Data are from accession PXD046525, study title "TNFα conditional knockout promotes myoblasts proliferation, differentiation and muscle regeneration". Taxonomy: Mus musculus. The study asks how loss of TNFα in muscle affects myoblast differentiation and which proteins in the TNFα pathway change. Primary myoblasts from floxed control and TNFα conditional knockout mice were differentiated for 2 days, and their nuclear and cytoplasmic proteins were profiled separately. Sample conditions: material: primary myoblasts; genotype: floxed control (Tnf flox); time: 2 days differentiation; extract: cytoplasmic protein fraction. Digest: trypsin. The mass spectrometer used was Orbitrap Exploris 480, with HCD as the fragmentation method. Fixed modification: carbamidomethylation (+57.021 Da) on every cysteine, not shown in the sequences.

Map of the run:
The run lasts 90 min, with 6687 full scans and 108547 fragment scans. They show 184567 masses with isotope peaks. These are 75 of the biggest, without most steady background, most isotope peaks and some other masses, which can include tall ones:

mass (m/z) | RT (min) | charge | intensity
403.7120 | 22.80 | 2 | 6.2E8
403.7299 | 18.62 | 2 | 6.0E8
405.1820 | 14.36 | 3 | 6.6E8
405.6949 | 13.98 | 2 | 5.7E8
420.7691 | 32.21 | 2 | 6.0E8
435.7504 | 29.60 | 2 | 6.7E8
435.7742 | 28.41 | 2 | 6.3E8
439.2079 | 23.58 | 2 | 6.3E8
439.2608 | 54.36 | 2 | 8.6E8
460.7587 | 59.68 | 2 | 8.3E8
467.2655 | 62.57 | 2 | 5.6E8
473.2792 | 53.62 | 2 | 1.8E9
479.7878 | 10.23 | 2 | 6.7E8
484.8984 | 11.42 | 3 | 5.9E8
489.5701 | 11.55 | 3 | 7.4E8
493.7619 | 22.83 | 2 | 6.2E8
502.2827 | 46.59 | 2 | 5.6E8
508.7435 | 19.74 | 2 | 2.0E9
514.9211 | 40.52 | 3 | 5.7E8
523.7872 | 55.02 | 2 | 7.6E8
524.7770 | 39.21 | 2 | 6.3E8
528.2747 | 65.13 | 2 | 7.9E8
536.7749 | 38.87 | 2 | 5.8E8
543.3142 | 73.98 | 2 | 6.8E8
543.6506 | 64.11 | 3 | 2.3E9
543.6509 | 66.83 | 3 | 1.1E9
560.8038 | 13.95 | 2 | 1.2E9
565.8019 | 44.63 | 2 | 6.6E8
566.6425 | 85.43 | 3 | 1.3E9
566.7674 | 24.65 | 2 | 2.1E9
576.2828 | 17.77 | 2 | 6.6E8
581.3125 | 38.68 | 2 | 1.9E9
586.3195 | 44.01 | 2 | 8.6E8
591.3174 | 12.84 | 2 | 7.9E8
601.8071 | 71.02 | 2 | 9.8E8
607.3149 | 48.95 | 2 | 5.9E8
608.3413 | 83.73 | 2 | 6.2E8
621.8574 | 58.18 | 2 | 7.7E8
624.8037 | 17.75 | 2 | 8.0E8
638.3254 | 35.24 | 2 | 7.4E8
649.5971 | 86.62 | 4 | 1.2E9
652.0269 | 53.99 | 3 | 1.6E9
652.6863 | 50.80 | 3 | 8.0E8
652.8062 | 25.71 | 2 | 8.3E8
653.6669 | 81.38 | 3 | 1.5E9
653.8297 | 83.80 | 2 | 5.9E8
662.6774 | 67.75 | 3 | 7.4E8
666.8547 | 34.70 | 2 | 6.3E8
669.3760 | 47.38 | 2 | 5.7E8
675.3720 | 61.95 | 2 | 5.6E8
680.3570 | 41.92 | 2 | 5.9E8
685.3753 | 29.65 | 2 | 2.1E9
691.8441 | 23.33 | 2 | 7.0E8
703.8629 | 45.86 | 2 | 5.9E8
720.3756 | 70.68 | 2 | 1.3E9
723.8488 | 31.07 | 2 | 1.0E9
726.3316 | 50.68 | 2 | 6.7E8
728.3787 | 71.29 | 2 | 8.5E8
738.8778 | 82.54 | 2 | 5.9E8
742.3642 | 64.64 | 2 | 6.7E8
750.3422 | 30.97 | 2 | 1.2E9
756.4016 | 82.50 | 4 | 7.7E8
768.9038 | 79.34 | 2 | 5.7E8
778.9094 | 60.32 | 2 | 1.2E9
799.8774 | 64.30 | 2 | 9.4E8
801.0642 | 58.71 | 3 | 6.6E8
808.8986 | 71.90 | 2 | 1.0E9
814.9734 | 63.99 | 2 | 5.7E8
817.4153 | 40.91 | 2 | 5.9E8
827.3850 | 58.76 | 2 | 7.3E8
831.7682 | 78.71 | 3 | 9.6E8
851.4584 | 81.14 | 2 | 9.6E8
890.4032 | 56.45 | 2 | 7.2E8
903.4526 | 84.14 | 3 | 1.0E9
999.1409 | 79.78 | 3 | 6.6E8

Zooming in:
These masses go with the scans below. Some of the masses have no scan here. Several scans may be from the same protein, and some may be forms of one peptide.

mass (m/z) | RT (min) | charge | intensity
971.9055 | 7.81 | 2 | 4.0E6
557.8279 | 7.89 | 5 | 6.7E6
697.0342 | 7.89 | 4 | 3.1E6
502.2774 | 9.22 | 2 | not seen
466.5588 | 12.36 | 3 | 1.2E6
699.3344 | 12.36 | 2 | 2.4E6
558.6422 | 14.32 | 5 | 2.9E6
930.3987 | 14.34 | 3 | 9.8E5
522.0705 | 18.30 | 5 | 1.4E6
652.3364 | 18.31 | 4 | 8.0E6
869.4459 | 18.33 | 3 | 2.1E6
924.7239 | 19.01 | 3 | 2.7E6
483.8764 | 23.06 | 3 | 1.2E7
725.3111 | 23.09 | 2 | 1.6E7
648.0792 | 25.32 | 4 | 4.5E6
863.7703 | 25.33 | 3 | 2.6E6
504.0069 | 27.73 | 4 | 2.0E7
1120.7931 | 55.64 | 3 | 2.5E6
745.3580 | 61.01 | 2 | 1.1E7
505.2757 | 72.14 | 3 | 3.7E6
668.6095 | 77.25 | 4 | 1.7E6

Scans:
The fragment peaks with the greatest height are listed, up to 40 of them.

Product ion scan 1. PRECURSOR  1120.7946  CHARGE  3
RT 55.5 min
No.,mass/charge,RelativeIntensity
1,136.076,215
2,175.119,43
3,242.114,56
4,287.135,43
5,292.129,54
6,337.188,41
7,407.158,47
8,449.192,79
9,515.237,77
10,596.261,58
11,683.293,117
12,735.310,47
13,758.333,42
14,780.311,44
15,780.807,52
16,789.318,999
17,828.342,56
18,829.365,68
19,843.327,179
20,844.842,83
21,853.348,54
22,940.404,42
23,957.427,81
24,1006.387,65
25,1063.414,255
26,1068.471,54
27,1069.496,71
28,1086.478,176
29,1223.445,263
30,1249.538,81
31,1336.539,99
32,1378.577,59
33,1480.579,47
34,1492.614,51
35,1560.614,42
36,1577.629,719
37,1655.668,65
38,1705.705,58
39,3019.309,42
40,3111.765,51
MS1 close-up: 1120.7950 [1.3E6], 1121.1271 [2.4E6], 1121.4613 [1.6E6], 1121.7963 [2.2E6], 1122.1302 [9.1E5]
Assigned peaks: 175.119 is y1; 449.192 is y3; 596.261 is y4; 683.293 is y5; 843.327 is y6; 1006.387 is y7; 1063.414 is y8; 1223.445 is y9; 1336.539 is y10; 1480.579 is y12; 1577.629 is y13; 789.318 is y13 2+; 1705.705 is y14; 853.348 is y14 2+; 515.237 is b5; 758.333 is b7; 829.365 is b8; 957.427 is b9; 1086.478 is b10; 1249.538 is b11; 1378.577 is b12; 1492.614 is b13; 1655.668 is b14; 1560.614 is y13-NH3; 780.311 is y13-H2O 2+; 780.807 is y13-NH3 2+; 844.842 is y14-NH3 2+; 940.404 is b9-NH3; 1068.471 is b10-H2O; 242.114 is internal PGS; 287.135 is internal TGQ; 292.129 is internal YQ; 407.158 is internal YEN; 136.076 is Imm-Y
Putative IDs: {"EVTGQQDAQEYENYQPGSLCGYCSFCNR": "near certain"}

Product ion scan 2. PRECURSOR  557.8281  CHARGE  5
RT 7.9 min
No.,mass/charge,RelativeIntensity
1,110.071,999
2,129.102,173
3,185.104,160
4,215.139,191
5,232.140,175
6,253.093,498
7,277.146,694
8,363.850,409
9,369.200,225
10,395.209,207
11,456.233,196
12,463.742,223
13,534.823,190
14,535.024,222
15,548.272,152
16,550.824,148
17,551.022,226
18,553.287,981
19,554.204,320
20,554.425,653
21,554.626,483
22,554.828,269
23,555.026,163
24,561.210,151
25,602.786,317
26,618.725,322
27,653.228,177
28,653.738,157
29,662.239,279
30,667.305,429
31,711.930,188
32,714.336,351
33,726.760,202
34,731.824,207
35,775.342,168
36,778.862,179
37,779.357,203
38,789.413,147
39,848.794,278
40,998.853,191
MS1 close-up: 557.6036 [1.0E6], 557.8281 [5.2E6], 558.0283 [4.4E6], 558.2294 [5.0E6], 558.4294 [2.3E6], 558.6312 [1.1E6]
Assigned peaks: 232.140 is y2; 369.200 is y3; 185.104 is y3 2+; 456.233 is y4; 553.287 is y5; 277.146 is y5 2+; 789.413 is y7; 395.209 is y7 2+; 463.742 is y8 2+; 363.850 is y9 3+; 602.786 is y10 2+; 667.305 is y11 2+; 731.824 is y12 2+; 775.342 is y13 2+; 534.823 is y22 5+; 253.093 is b2; 561.210 is b9 2+; 618.725 is b10 2+; 662.239 is b11 2+; 726.760 is b12 2+; 848.794 is b14 2+; 998.853 is b16 2+; 711.930 is b17 3+; 653.228 is b11-H2O 2+; 554.425 is p-NH3 5+; 110.071 is Imm-H; 535.024 is y22 5+ 13C; 554.626 is p-NH3 5+ 13C; 554.828 is p-NH3 5+ 13C2; 555.026 is p-NH3 5+ 13C3
Putative IDs: {"DHEHKDDEDDSEEDYHHVPSHGR": "near certain"}

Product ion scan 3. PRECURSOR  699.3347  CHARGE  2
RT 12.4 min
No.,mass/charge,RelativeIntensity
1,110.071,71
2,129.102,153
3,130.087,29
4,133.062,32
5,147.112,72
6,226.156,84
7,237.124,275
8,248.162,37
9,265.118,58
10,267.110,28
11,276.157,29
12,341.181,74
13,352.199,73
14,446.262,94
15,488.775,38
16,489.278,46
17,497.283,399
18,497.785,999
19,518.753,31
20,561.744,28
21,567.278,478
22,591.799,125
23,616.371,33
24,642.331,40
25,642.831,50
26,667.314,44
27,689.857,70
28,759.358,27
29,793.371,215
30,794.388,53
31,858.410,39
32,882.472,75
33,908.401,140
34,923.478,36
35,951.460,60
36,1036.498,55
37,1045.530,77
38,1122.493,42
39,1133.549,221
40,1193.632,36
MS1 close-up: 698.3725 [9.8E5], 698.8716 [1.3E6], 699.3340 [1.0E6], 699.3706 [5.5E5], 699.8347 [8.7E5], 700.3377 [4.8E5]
Assigned peaks: 147.112 is y1; 276.157 is y2; 793.371 is y6; 908.401 is y7; 1036.498 is y8; 518.753 is y8 2+; 1133.549 is y9; 567.278 is y9 2+; 265.118 is b2; 129.102 is y1-H2O; 130.087 is y1-NH3; 237.124 is a2; 341.181 is internal PKD
Putative IDs: {"TYPKDPYQEEK": "near certain"}
Likely interfering peptide: LTHYHEGLPTTK (2+, m/z 698.87): 248.162 is y2; 352.199 is b3; 446.262 is y4; 616.371 is y6; 882.472 is y8; 1045.530 is y9

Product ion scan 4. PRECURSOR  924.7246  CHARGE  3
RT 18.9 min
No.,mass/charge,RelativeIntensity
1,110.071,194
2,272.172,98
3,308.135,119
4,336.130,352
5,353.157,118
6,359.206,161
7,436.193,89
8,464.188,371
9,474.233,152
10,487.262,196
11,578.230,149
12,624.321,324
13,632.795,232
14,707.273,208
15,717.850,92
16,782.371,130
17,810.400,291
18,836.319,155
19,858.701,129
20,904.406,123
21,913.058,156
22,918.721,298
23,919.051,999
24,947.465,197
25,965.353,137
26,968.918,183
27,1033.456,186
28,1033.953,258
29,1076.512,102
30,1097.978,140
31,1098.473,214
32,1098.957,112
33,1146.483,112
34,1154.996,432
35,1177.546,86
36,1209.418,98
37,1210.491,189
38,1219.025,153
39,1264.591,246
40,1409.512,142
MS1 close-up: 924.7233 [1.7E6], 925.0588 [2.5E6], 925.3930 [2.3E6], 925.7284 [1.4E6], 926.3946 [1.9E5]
Assigned peaks: 272.172 is y2; 359.206 is y3; 487.262 is y4; 624.321 is y5; 810.400 is y6; 947.465 is y7; 474.233 is y7 2+; 1076.512 is y8; 1177.546 is y9; 1264.591 is y10; 632.795 is y10 2+; 717.850 is y12 2+; 782.371 is y13 2+; 904.406 is y15 2+; 968.918 is y16 2+; 1033.456 is y17 2+; 1097.978 is y18 2+; 1154.996 is y19 2+; 1219.025 is y20 2+; 858.701 is y21 3+; 336.130 is b3; 464.188 is b4; 578.230 is b5; 707.273 is b6; 836.319 is b7; 965.353 is b8; 1209.418 is b10; 1409.512 is b12; 1146.483 is y19-NH3 2+; 1210.491 is y20-NH3 2+; 308.135 is a3; 436.193 is a4; 918.721 is p-H2O 3+; 919.051 is p-NH3 3+; 353.157 is internal SHQ; 110.071 is Imm-H; 1033.953 is y17 2+ 13C; 1098.473 is y18 2+ 13C
Putative IDs: {"(-17.03)-QSHQNEEEEDEAVSTEHWHQSPR": "near certain"}

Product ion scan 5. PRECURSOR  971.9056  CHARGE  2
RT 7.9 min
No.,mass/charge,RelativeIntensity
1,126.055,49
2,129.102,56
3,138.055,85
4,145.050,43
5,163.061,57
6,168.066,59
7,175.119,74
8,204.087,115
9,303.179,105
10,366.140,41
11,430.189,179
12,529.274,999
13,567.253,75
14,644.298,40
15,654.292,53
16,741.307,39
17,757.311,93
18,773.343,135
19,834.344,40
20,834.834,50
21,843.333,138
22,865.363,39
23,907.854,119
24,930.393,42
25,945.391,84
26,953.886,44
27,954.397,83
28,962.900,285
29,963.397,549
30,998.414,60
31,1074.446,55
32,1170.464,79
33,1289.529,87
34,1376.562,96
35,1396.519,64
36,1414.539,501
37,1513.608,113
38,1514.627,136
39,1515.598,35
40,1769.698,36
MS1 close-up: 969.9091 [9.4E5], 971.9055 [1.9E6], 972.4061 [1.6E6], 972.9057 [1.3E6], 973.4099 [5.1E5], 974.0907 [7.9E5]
Assigned peaks: 175.119 is y1; 303.179 is y2; 529.274 is y4; 644.298 is y5; 773.343 is y6; 945.391 is y8; 1074.446 is y9; 1289.529 is y11; 1376.562 is y12; 1513.608 is y13; 757.311 is y13 2+; 843.333 is y15 2+; 907.854 is y16 2+; 430.189 is b4; 567.253 is b5; 654.292 is b6; 741.307 is b7; 998.414 is b9; 1170.464 is b11; 1414.539 is b13; 834.344 is y15-H2O 2+; 834.834 is y15-NH3 2+; 1396.519 is b13-H2O; 962.900 is p-H2O 2+; 963.397 is p-NH3 2+
Putative IDs: {"KEGDHSSQEGDEDPEQR": "near certain"}

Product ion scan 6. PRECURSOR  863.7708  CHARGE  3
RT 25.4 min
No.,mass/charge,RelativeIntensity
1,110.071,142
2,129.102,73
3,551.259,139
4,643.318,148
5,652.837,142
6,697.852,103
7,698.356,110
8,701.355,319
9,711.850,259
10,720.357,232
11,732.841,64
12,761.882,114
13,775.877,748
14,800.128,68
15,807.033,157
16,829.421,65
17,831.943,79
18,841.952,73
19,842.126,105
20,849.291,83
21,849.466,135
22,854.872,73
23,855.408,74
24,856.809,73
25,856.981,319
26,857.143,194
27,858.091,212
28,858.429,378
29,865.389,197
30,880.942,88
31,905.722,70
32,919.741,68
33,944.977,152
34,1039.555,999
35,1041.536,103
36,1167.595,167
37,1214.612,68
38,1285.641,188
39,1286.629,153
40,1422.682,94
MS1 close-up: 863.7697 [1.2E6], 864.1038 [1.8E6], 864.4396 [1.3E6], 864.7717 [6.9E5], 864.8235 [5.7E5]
Assigned peaks: 701.355 is y7; 829.421 is y8; 1039.555 is y10; 1167.595 is y11; 652.837 is y12 2+; 551.259 is b10 2+; 1214.612 is b11; 1285.641 is b12; 643.318 is b12 2+; 1422.682 is b13; 711.850 is b13 2+; 775.877 is b14 2+; 880.942 is b16 2+; 944.977 is b17 2+; 858.091 is p-NH3 3+; 110.071 is Imm-H; 858.429 is p-NH3 3+ 13C
Putative IDs: {"(-17.03)-QGHREPVQGEIAHQPLQPTGPSSR": "very likely"}

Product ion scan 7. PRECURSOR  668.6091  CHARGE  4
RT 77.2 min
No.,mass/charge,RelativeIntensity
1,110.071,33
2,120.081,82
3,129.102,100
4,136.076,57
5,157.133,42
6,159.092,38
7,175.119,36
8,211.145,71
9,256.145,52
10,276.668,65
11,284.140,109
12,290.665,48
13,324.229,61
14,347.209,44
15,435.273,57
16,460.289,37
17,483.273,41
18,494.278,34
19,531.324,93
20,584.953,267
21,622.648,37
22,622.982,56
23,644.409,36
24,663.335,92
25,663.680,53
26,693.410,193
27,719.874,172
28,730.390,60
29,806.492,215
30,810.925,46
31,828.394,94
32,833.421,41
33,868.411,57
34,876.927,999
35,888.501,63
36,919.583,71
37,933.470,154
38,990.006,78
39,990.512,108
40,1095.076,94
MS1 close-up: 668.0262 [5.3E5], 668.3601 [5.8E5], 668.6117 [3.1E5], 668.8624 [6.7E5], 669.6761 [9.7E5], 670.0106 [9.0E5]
Assigned peaks: 175.119 is y1; 435.273 is y3; 888.501 is y7; 719.874 is y11 2+; 828.394 is y13 2+; 876.927 is y14 2+; 584.953 is y14 3+; 933.470 is y15 2+; 622.648 is y15 3+; 990.006 is y16 2+; 1095.076 is y18 2+; 730.390 is y18 3+; 483.273 is b4; 290.665 is b5 2+; 693.410 is b6; 347.209 is b6 2+; 806.492 is b7; 919.583 is b8; 460.289 is b8 2+; 868.411 is y14-NH3 2+; 211.145 is internal PL; 256.145 is internal PW-CO; 284.140 is internal PW; 324.229 is internal PLI; 494.278 is internal PWPL; 110.071 is Imm-H; 120.081 is Imm-F; 159.092 is Imm-W; 622.982 is y15 3+ 13C; 990.512 is y16 2+ 13C
Putative IDs: {"KAPWPLILPGCPHRCPLQDFLR": "very likely"}

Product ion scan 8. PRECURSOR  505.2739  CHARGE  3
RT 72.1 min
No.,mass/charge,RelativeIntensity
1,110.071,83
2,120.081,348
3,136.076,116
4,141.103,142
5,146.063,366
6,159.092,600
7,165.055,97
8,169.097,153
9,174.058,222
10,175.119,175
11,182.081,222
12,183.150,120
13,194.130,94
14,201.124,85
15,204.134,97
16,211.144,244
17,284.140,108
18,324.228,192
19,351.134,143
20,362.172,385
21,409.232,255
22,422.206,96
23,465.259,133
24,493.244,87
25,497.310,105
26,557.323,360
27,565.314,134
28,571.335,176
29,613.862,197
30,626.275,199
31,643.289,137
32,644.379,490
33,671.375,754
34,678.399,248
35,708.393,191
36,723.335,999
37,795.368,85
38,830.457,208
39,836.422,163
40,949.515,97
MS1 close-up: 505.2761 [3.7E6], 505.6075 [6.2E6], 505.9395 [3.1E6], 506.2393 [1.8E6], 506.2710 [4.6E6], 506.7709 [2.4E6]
Assigned peaks: 175.119 is y1; 409.232 is y3; 723.335 is y6; 362.172 is y6 2+; 836.422 is y7; 169.097 is b2; 565.314 is b5; 678.399 is b6; 141.103 is a2; 324.228 is internal PLI; 110.071 is Imm-H; 159.092 is Imm-W
Putative IDs: {"APWPLILPGCPHR": "near certain"}

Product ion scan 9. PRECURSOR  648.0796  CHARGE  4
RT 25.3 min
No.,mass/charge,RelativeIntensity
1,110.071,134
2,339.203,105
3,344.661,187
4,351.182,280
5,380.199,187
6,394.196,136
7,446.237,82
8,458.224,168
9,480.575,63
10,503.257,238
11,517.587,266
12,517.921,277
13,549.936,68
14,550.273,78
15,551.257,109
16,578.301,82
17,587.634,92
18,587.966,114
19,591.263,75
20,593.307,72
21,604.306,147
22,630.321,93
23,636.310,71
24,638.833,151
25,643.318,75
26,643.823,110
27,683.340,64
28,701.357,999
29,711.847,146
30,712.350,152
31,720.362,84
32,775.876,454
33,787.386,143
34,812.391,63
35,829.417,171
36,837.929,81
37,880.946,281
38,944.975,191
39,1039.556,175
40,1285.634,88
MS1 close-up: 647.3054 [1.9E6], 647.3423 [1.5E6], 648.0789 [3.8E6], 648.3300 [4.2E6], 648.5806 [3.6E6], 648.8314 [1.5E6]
Same neutral mass as scan 6, at another charge and at about the same time. The peaks in common include scan 6's b12 2+, b13 2+, b14 2+, b16 2+, b17 2+, y7, y8 and y10.
Assigned peaks: 446.237 is y4; 503.257 is y5; 604.306 is y6; 701.357 is y7; 351.182 is y7 2+; 829.417 is y8; 1039.556 is y10; 837.929 is y16 2+; 591.263 is b5; 344.661 is b6 2+; 787.386 is b7; 394.196 is b7 2+; 458.224 is b8 2+; 551.257 is b10 2+; 1285.634 is b12; 643.318 is b12 2+; 711.847 is b13 2+; 775.876 is b14 2+; 517.587 is b14 3+; 549.936 is b15 3+; 880.946 is b16 2+; 587.634 is b16 3+; 944.975 is b17 2+; 630.321 is b17 3+; 812.391 is y8-NH3; 643.823 is p-NH3 4+; 339.203 is internal QPL; 110.071 is Imm-H; 517.921 is b14 3+ 13C; 550.273 is b15 3+ 13C; 587.966 is b16 3+ 13C; 712.350 is b13 2+ 13C
Putative IDs: {"(-17.03)-QGHREPVQGEIAHQPLQPTGPSSR": "near certain"}

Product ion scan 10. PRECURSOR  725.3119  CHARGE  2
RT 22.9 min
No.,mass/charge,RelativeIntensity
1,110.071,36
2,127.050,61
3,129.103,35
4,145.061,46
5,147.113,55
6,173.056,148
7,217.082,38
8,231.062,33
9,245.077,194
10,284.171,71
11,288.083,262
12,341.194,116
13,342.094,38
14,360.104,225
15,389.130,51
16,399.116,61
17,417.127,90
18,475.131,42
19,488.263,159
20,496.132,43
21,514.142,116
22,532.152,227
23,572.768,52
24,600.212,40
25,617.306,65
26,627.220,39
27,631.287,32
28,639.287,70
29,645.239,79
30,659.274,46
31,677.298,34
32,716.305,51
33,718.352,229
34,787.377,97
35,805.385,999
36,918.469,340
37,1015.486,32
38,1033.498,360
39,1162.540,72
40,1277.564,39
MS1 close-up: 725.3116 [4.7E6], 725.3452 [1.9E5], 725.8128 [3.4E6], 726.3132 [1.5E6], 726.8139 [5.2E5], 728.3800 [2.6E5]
Assigned peaks: 147.113 is y1; 284.171 is y2; 341.194 is y3; 488.263 is y4; 617.306 is y5; 718.352 is y6; 805.385 is y7; 918.469 is y8; 1033.498 is y9; 1162.540 is y10; 1277.564 is y11; 639.287 is y11 2+; 173.056 is b2; 288.083 is b3; 417.127 is b4; 532.152 is b5; 645.239 is b6; 129.103 is y1-H2O; 787.377 is y7-H2O; 1015.486 is y9-H2O; 572.768 is y10-H2O 2+; 399.116 is b4-H2O; 514.142 is b5-H2O; 145.061 is a2; 389.130 is a4; 716.305 is p-H2O 2+; 217.082 is internal DE-CO; 231.062 is internal DD; 245.077 is internal DE; 342.094 is internal DDE-H2O; 360.104 is internal DDE; 475.131 is internal DDED; 110.071 is Imm-H
Putative IDs: {"GDDEDISTEFGHK": "near certain"}

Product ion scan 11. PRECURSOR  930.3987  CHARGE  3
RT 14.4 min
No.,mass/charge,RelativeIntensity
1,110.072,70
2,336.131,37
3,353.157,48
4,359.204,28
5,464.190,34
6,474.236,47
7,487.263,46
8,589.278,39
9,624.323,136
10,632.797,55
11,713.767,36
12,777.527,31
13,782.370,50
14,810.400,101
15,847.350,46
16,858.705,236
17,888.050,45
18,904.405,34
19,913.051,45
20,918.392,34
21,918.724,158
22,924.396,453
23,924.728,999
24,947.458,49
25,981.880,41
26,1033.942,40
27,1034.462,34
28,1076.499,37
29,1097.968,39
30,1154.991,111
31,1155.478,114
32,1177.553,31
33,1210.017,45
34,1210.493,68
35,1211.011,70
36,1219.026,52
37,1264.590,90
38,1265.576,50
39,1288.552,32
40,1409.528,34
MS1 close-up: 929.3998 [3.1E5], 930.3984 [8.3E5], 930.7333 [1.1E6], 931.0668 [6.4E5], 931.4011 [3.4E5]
Relative to scan 4, the neutral mass is about 17.02 Da heavier. The peaks in common include scan 4's y10, y10 2+, y13 2+, y15 2+, y18 2+, y19 2+, y20 2+ and y21 3+. Moved by the same mass: scan 4's b3 to 353.157.
Assigned peaks: 359.204 is y3; 487.263 is y4; 624.323 is y5; 810.400 is y6; 947.458 is y7; 474.236 is y7 2+; 1076.499 is y8; 1177.553 is y9; 589.278 is y9 2+; 1264.590 is y10; 632.797 is y10 2+; 782.370 is y13 2+; 904.405 is y15 2+; 1097.968 is y18 2+; 1154.991 is y19 2+; 1219.026 is y20 2+; 858.705 is y21 3+; 353.157 is b3; 713.767 is b12 2+; 1210.017 is y20-H2O 2+; 1210.493 is y20-NH3 2+; 336.131 is b3-NH3; 464.190 is b4-NH3; 981.880 is b17-NH3 2+; 924.396 is p-H2O 3+; 924.728 is p-NH3 3+; 110.072 is Imm-H
Putative IDs: {"QSHQNEEEEDEAVSTEHWHQSPR": "near certain"}

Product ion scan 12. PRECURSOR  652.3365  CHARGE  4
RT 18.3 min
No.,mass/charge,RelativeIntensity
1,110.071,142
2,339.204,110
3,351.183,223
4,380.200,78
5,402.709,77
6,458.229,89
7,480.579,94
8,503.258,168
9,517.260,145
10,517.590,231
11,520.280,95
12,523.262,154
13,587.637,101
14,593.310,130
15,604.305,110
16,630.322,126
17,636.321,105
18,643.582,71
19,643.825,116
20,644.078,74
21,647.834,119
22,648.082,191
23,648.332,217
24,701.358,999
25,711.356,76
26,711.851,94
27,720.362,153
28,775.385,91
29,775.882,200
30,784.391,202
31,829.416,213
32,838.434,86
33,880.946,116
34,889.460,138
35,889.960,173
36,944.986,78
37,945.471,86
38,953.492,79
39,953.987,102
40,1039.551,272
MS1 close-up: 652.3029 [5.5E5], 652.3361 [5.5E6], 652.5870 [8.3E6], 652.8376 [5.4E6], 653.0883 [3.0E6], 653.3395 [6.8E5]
Compared with scan 6, this peptide measures about 17.03 Da heavier. The peaks in common include that scan's y7, y8 and y10. Shifted by that mass, divided by the ion's charge: that scan's b13 2+ to 720.362, b14 2+ to 784.391, b16 2+ to 889.460, b17 2+ to 953.492.
Assigned peaks: 503.258 is y5; 604.305 is y6; 701.358 is y7; 351.183 is y7 2+; 829.416 is y8; 1039.551 is y10; 520.280 is y10 2+; 402.709 is b7 2+; 720.362 is b13 2+; 480.579 is b13 3+; 784.391 is b14 2+; 523.262 is b14 3+; 889.460 is b16 2+; 593.310 is b16 3+; 953.492 is b17 2+; 458.229 is b8-NH3 2+; 711.356 is b13-H2O 2+; 711.851 is b13-NH3 2+; 775.385 is b14-H2O 2+; 775.882 is b14-NH3 2+; 880.946 is b16-NH3 2+; 647.834 is p-H2O 4+; 648.082 is p-NH3 4+; 339.204 is internal QPL; 110.071 is Imm-H; 648.332 is p-NH3 4+ 13C; 889.960 is b16 2+ 13C; 953.987 is b17 2+ 13C
Putative IDs: {"QGHREPVQGEIAHQPLQPTGPSSR": "very likely"}

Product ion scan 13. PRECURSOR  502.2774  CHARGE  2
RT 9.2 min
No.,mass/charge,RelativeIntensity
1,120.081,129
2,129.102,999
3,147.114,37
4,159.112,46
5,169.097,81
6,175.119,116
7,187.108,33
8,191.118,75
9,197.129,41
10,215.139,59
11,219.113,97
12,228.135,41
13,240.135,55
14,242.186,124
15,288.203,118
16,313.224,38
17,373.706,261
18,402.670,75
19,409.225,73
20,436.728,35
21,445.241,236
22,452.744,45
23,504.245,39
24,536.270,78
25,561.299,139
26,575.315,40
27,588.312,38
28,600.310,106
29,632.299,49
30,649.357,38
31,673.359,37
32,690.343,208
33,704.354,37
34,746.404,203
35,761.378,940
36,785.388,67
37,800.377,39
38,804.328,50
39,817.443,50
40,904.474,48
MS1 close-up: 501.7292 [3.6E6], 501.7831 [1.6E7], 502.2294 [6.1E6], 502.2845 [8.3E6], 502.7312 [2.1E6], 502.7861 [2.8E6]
Assigned peaks: 175.119 is y1; 536.270 is y4; 649.357 is y5; 746.404 is y6; 373.706 is y6 2+; 817.443 is y7; 409.225 is y7 2+; 904.474 is y8; 452.744 is y8 2+; 187.108 is b2; 169.097 is b2-H2O; 240.135 is b3-H2O; 159.112 is a2
Putative IDs: {"VSAPLSHHR": "near certain"}

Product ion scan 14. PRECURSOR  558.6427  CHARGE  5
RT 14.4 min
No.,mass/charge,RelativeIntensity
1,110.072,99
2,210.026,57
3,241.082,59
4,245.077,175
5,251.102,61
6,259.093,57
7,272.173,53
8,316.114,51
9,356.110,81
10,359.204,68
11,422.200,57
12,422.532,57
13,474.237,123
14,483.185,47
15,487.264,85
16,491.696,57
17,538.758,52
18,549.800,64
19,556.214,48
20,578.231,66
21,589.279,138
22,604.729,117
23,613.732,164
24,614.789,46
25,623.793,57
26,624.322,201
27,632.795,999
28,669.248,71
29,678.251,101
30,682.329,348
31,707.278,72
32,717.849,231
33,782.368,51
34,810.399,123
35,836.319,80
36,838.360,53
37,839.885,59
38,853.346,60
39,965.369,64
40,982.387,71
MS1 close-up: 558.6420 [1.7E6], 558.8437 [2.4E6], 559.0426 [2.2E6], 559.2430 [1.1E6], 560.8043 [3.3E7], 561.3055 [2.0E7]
Same neutral mass as scan 11, in a different charge state and at about the same time. Recurring here: that scan's y3, y4, y5, y6, y7 2+, y9 2+, y10 2+ and y13 2+.
Assigned peaks: 272.173 is y2; 359.204 is y3; 487.264 is y4; 624.322 is y5; 810.399 is y6; 474.237 is y7 2+; 538.758 is y8 2+; 589.279 is y9 2+; 632.795 is y10 2+; 422.200 is y10 3+; 682.329 is y11 2+; 717.849 is y12 2+; 782.368 is y13 2+; 839.885 is y14 2+; 853.346 is b7; 982.387 is b8; 491.696 is b8 2+; 556.214 is b9 2+; 613.732 is b10 2+; 678.251 is b11 2+; 623.793 is y10-H2O 2+; 578.231 is b5-NH3; 707.278 is b6-NH3; 836.319 is b7-NH3; 965.369 is b8-NH3; 483.185 is b8-NH3 2+; 604.729 is b10-H2O 2+; 669.248 is b11-H2O 2+; 241.082 is internal EE-H2O; 245.077 is internal ED; 259.093 is internal EE; 316.114 is internal DEA; 110.072 is Imm-H; 422.532 is y10 3+ 13C
Putative IDs: {"QSHQNEEEEDEAVSTEHWHQSPR": "near certain"}

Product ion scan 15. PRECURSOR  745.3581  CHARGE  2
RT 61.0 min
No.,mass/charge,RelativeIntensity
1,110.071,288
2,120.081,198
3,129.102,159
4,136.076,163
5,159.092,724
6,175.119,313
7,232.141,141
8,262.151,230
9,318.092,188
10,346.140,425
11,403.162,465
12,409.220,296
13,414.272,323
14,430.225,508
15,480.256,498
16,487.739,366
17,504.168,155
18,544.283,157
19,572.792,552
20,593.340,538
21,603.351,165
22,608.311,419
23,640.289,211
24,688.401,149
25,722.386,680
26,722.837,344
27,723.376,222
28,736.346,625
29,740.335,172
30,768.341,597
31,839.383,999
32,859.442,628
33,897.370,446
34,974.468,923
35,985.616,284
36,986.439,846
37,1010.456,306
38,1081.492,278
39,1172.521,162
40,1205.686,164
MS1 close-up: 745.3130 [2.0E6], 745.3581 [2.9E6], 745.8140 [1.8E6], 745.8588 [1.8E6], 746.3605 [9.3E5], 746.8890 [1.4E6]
Assigned peaks: 175.119 is y1; 262.151 is y2; 409.220 is y3; 480.256 is y4; 593.340 is y5; 722.386 is y6; 859.442 is y7; 430.225 is y7 2+; 974.468 is y8; 487.739 is y8 2+; 544.283 is y9 2+; 572.792 is y10 2+; 608.311 is y11 2+; 346.140 is b3; 403.162 is b4; 897.370 is b8; 1010.456 is b9; 1081.492 is b10; 736.346 is p-H2O 2+; 110.071 is Imm-H; 120.081 is Imm-F; 136.076 is Imm-Y
Putative IDs: {"(-17.03)-QYAGLDHELAFSR": "near certain"}

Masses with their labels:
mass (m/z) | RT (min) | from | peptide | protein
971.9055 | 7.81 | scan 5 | KEGDHSSQEGDEDPEQR | Hrc
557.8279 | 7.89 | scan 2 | DHEHKDDEDDSEEDYHHVPSHGR | Hrc
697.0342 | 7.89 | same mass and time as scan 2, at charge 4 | DHEHKDDEDDSEEDYHHVPSHGR | Hrc
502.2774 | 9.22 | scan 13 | VSAPLSHHR | Hrc
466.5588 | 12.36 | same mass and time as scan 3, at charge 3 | TYPKDPYQEEK | Acp2
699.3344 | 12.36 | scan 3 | TYPKDPYQEEK | Acp2
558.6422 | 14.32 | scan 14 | QSHQNEEEEDEAVSTEHWHQSPR | Hrc
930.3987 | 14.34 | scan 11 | QSHQNEEEEDEAVSTEHWHQSPR | Hrc
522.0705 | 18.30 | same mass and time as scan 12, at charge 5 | QGHREPVQGEIAHQPLQPTGPSSR | Hrc
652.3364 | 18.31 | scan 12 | QGHREPVQGEIAHQPLQPTGPSSR | Hrc
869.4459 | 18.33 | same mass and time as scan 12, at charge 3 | QGHREPVQGEIAHQPLQPTGPSSR | Hrc
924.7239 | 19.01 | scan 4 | (-17.03)-QSHQNEEEEDEAVSTEHWHQSPR | Hrc
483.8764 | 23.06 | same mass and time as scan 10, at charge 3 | GDDEDISTEFGHK | Hrc
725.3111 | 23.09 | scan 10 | GDDEDISTEFGHK | Hrc
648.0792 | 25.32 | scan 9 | (-17.03)-QGHREPVQGEIAHQPLQPTGPSSR | Hrc
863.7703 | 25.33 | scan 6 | (-17.03)-QGHREPVQGEIAHQPLQPTGPSSR | Hrc
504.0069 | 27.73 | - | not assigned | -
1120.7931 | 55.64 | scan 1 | EVTGQQDAQEYENYQPGSLCGYCSFCNR | Hrc
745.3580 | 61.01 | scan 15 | (-17.03)-QYAGLDHELAFSR | Sigmar1
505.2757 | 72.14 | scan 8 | APWPLILPGCPHR | Acp2
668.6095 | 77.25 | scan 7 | KAPWPLILPGCPHRCPLQDFLR | Acp2

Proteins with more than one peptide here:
- Scans 1, 2, 4, 5, 6, 9, 10, 11, 12, 13 and 14: 7 peptides of Histidine rich calcium binding protein (Hrc, G5E8J6). These scans cover residues 366-411, 468-480, 495-518, 522-538, 590-598 and 647-674 of its 738 residues.
- Scans 3, 7 and 8: 3 peptides of Lysosomal acid phosphatase (Acp2, P24638). These scans cover residues 50-60 and 335-356 of its 423 residues.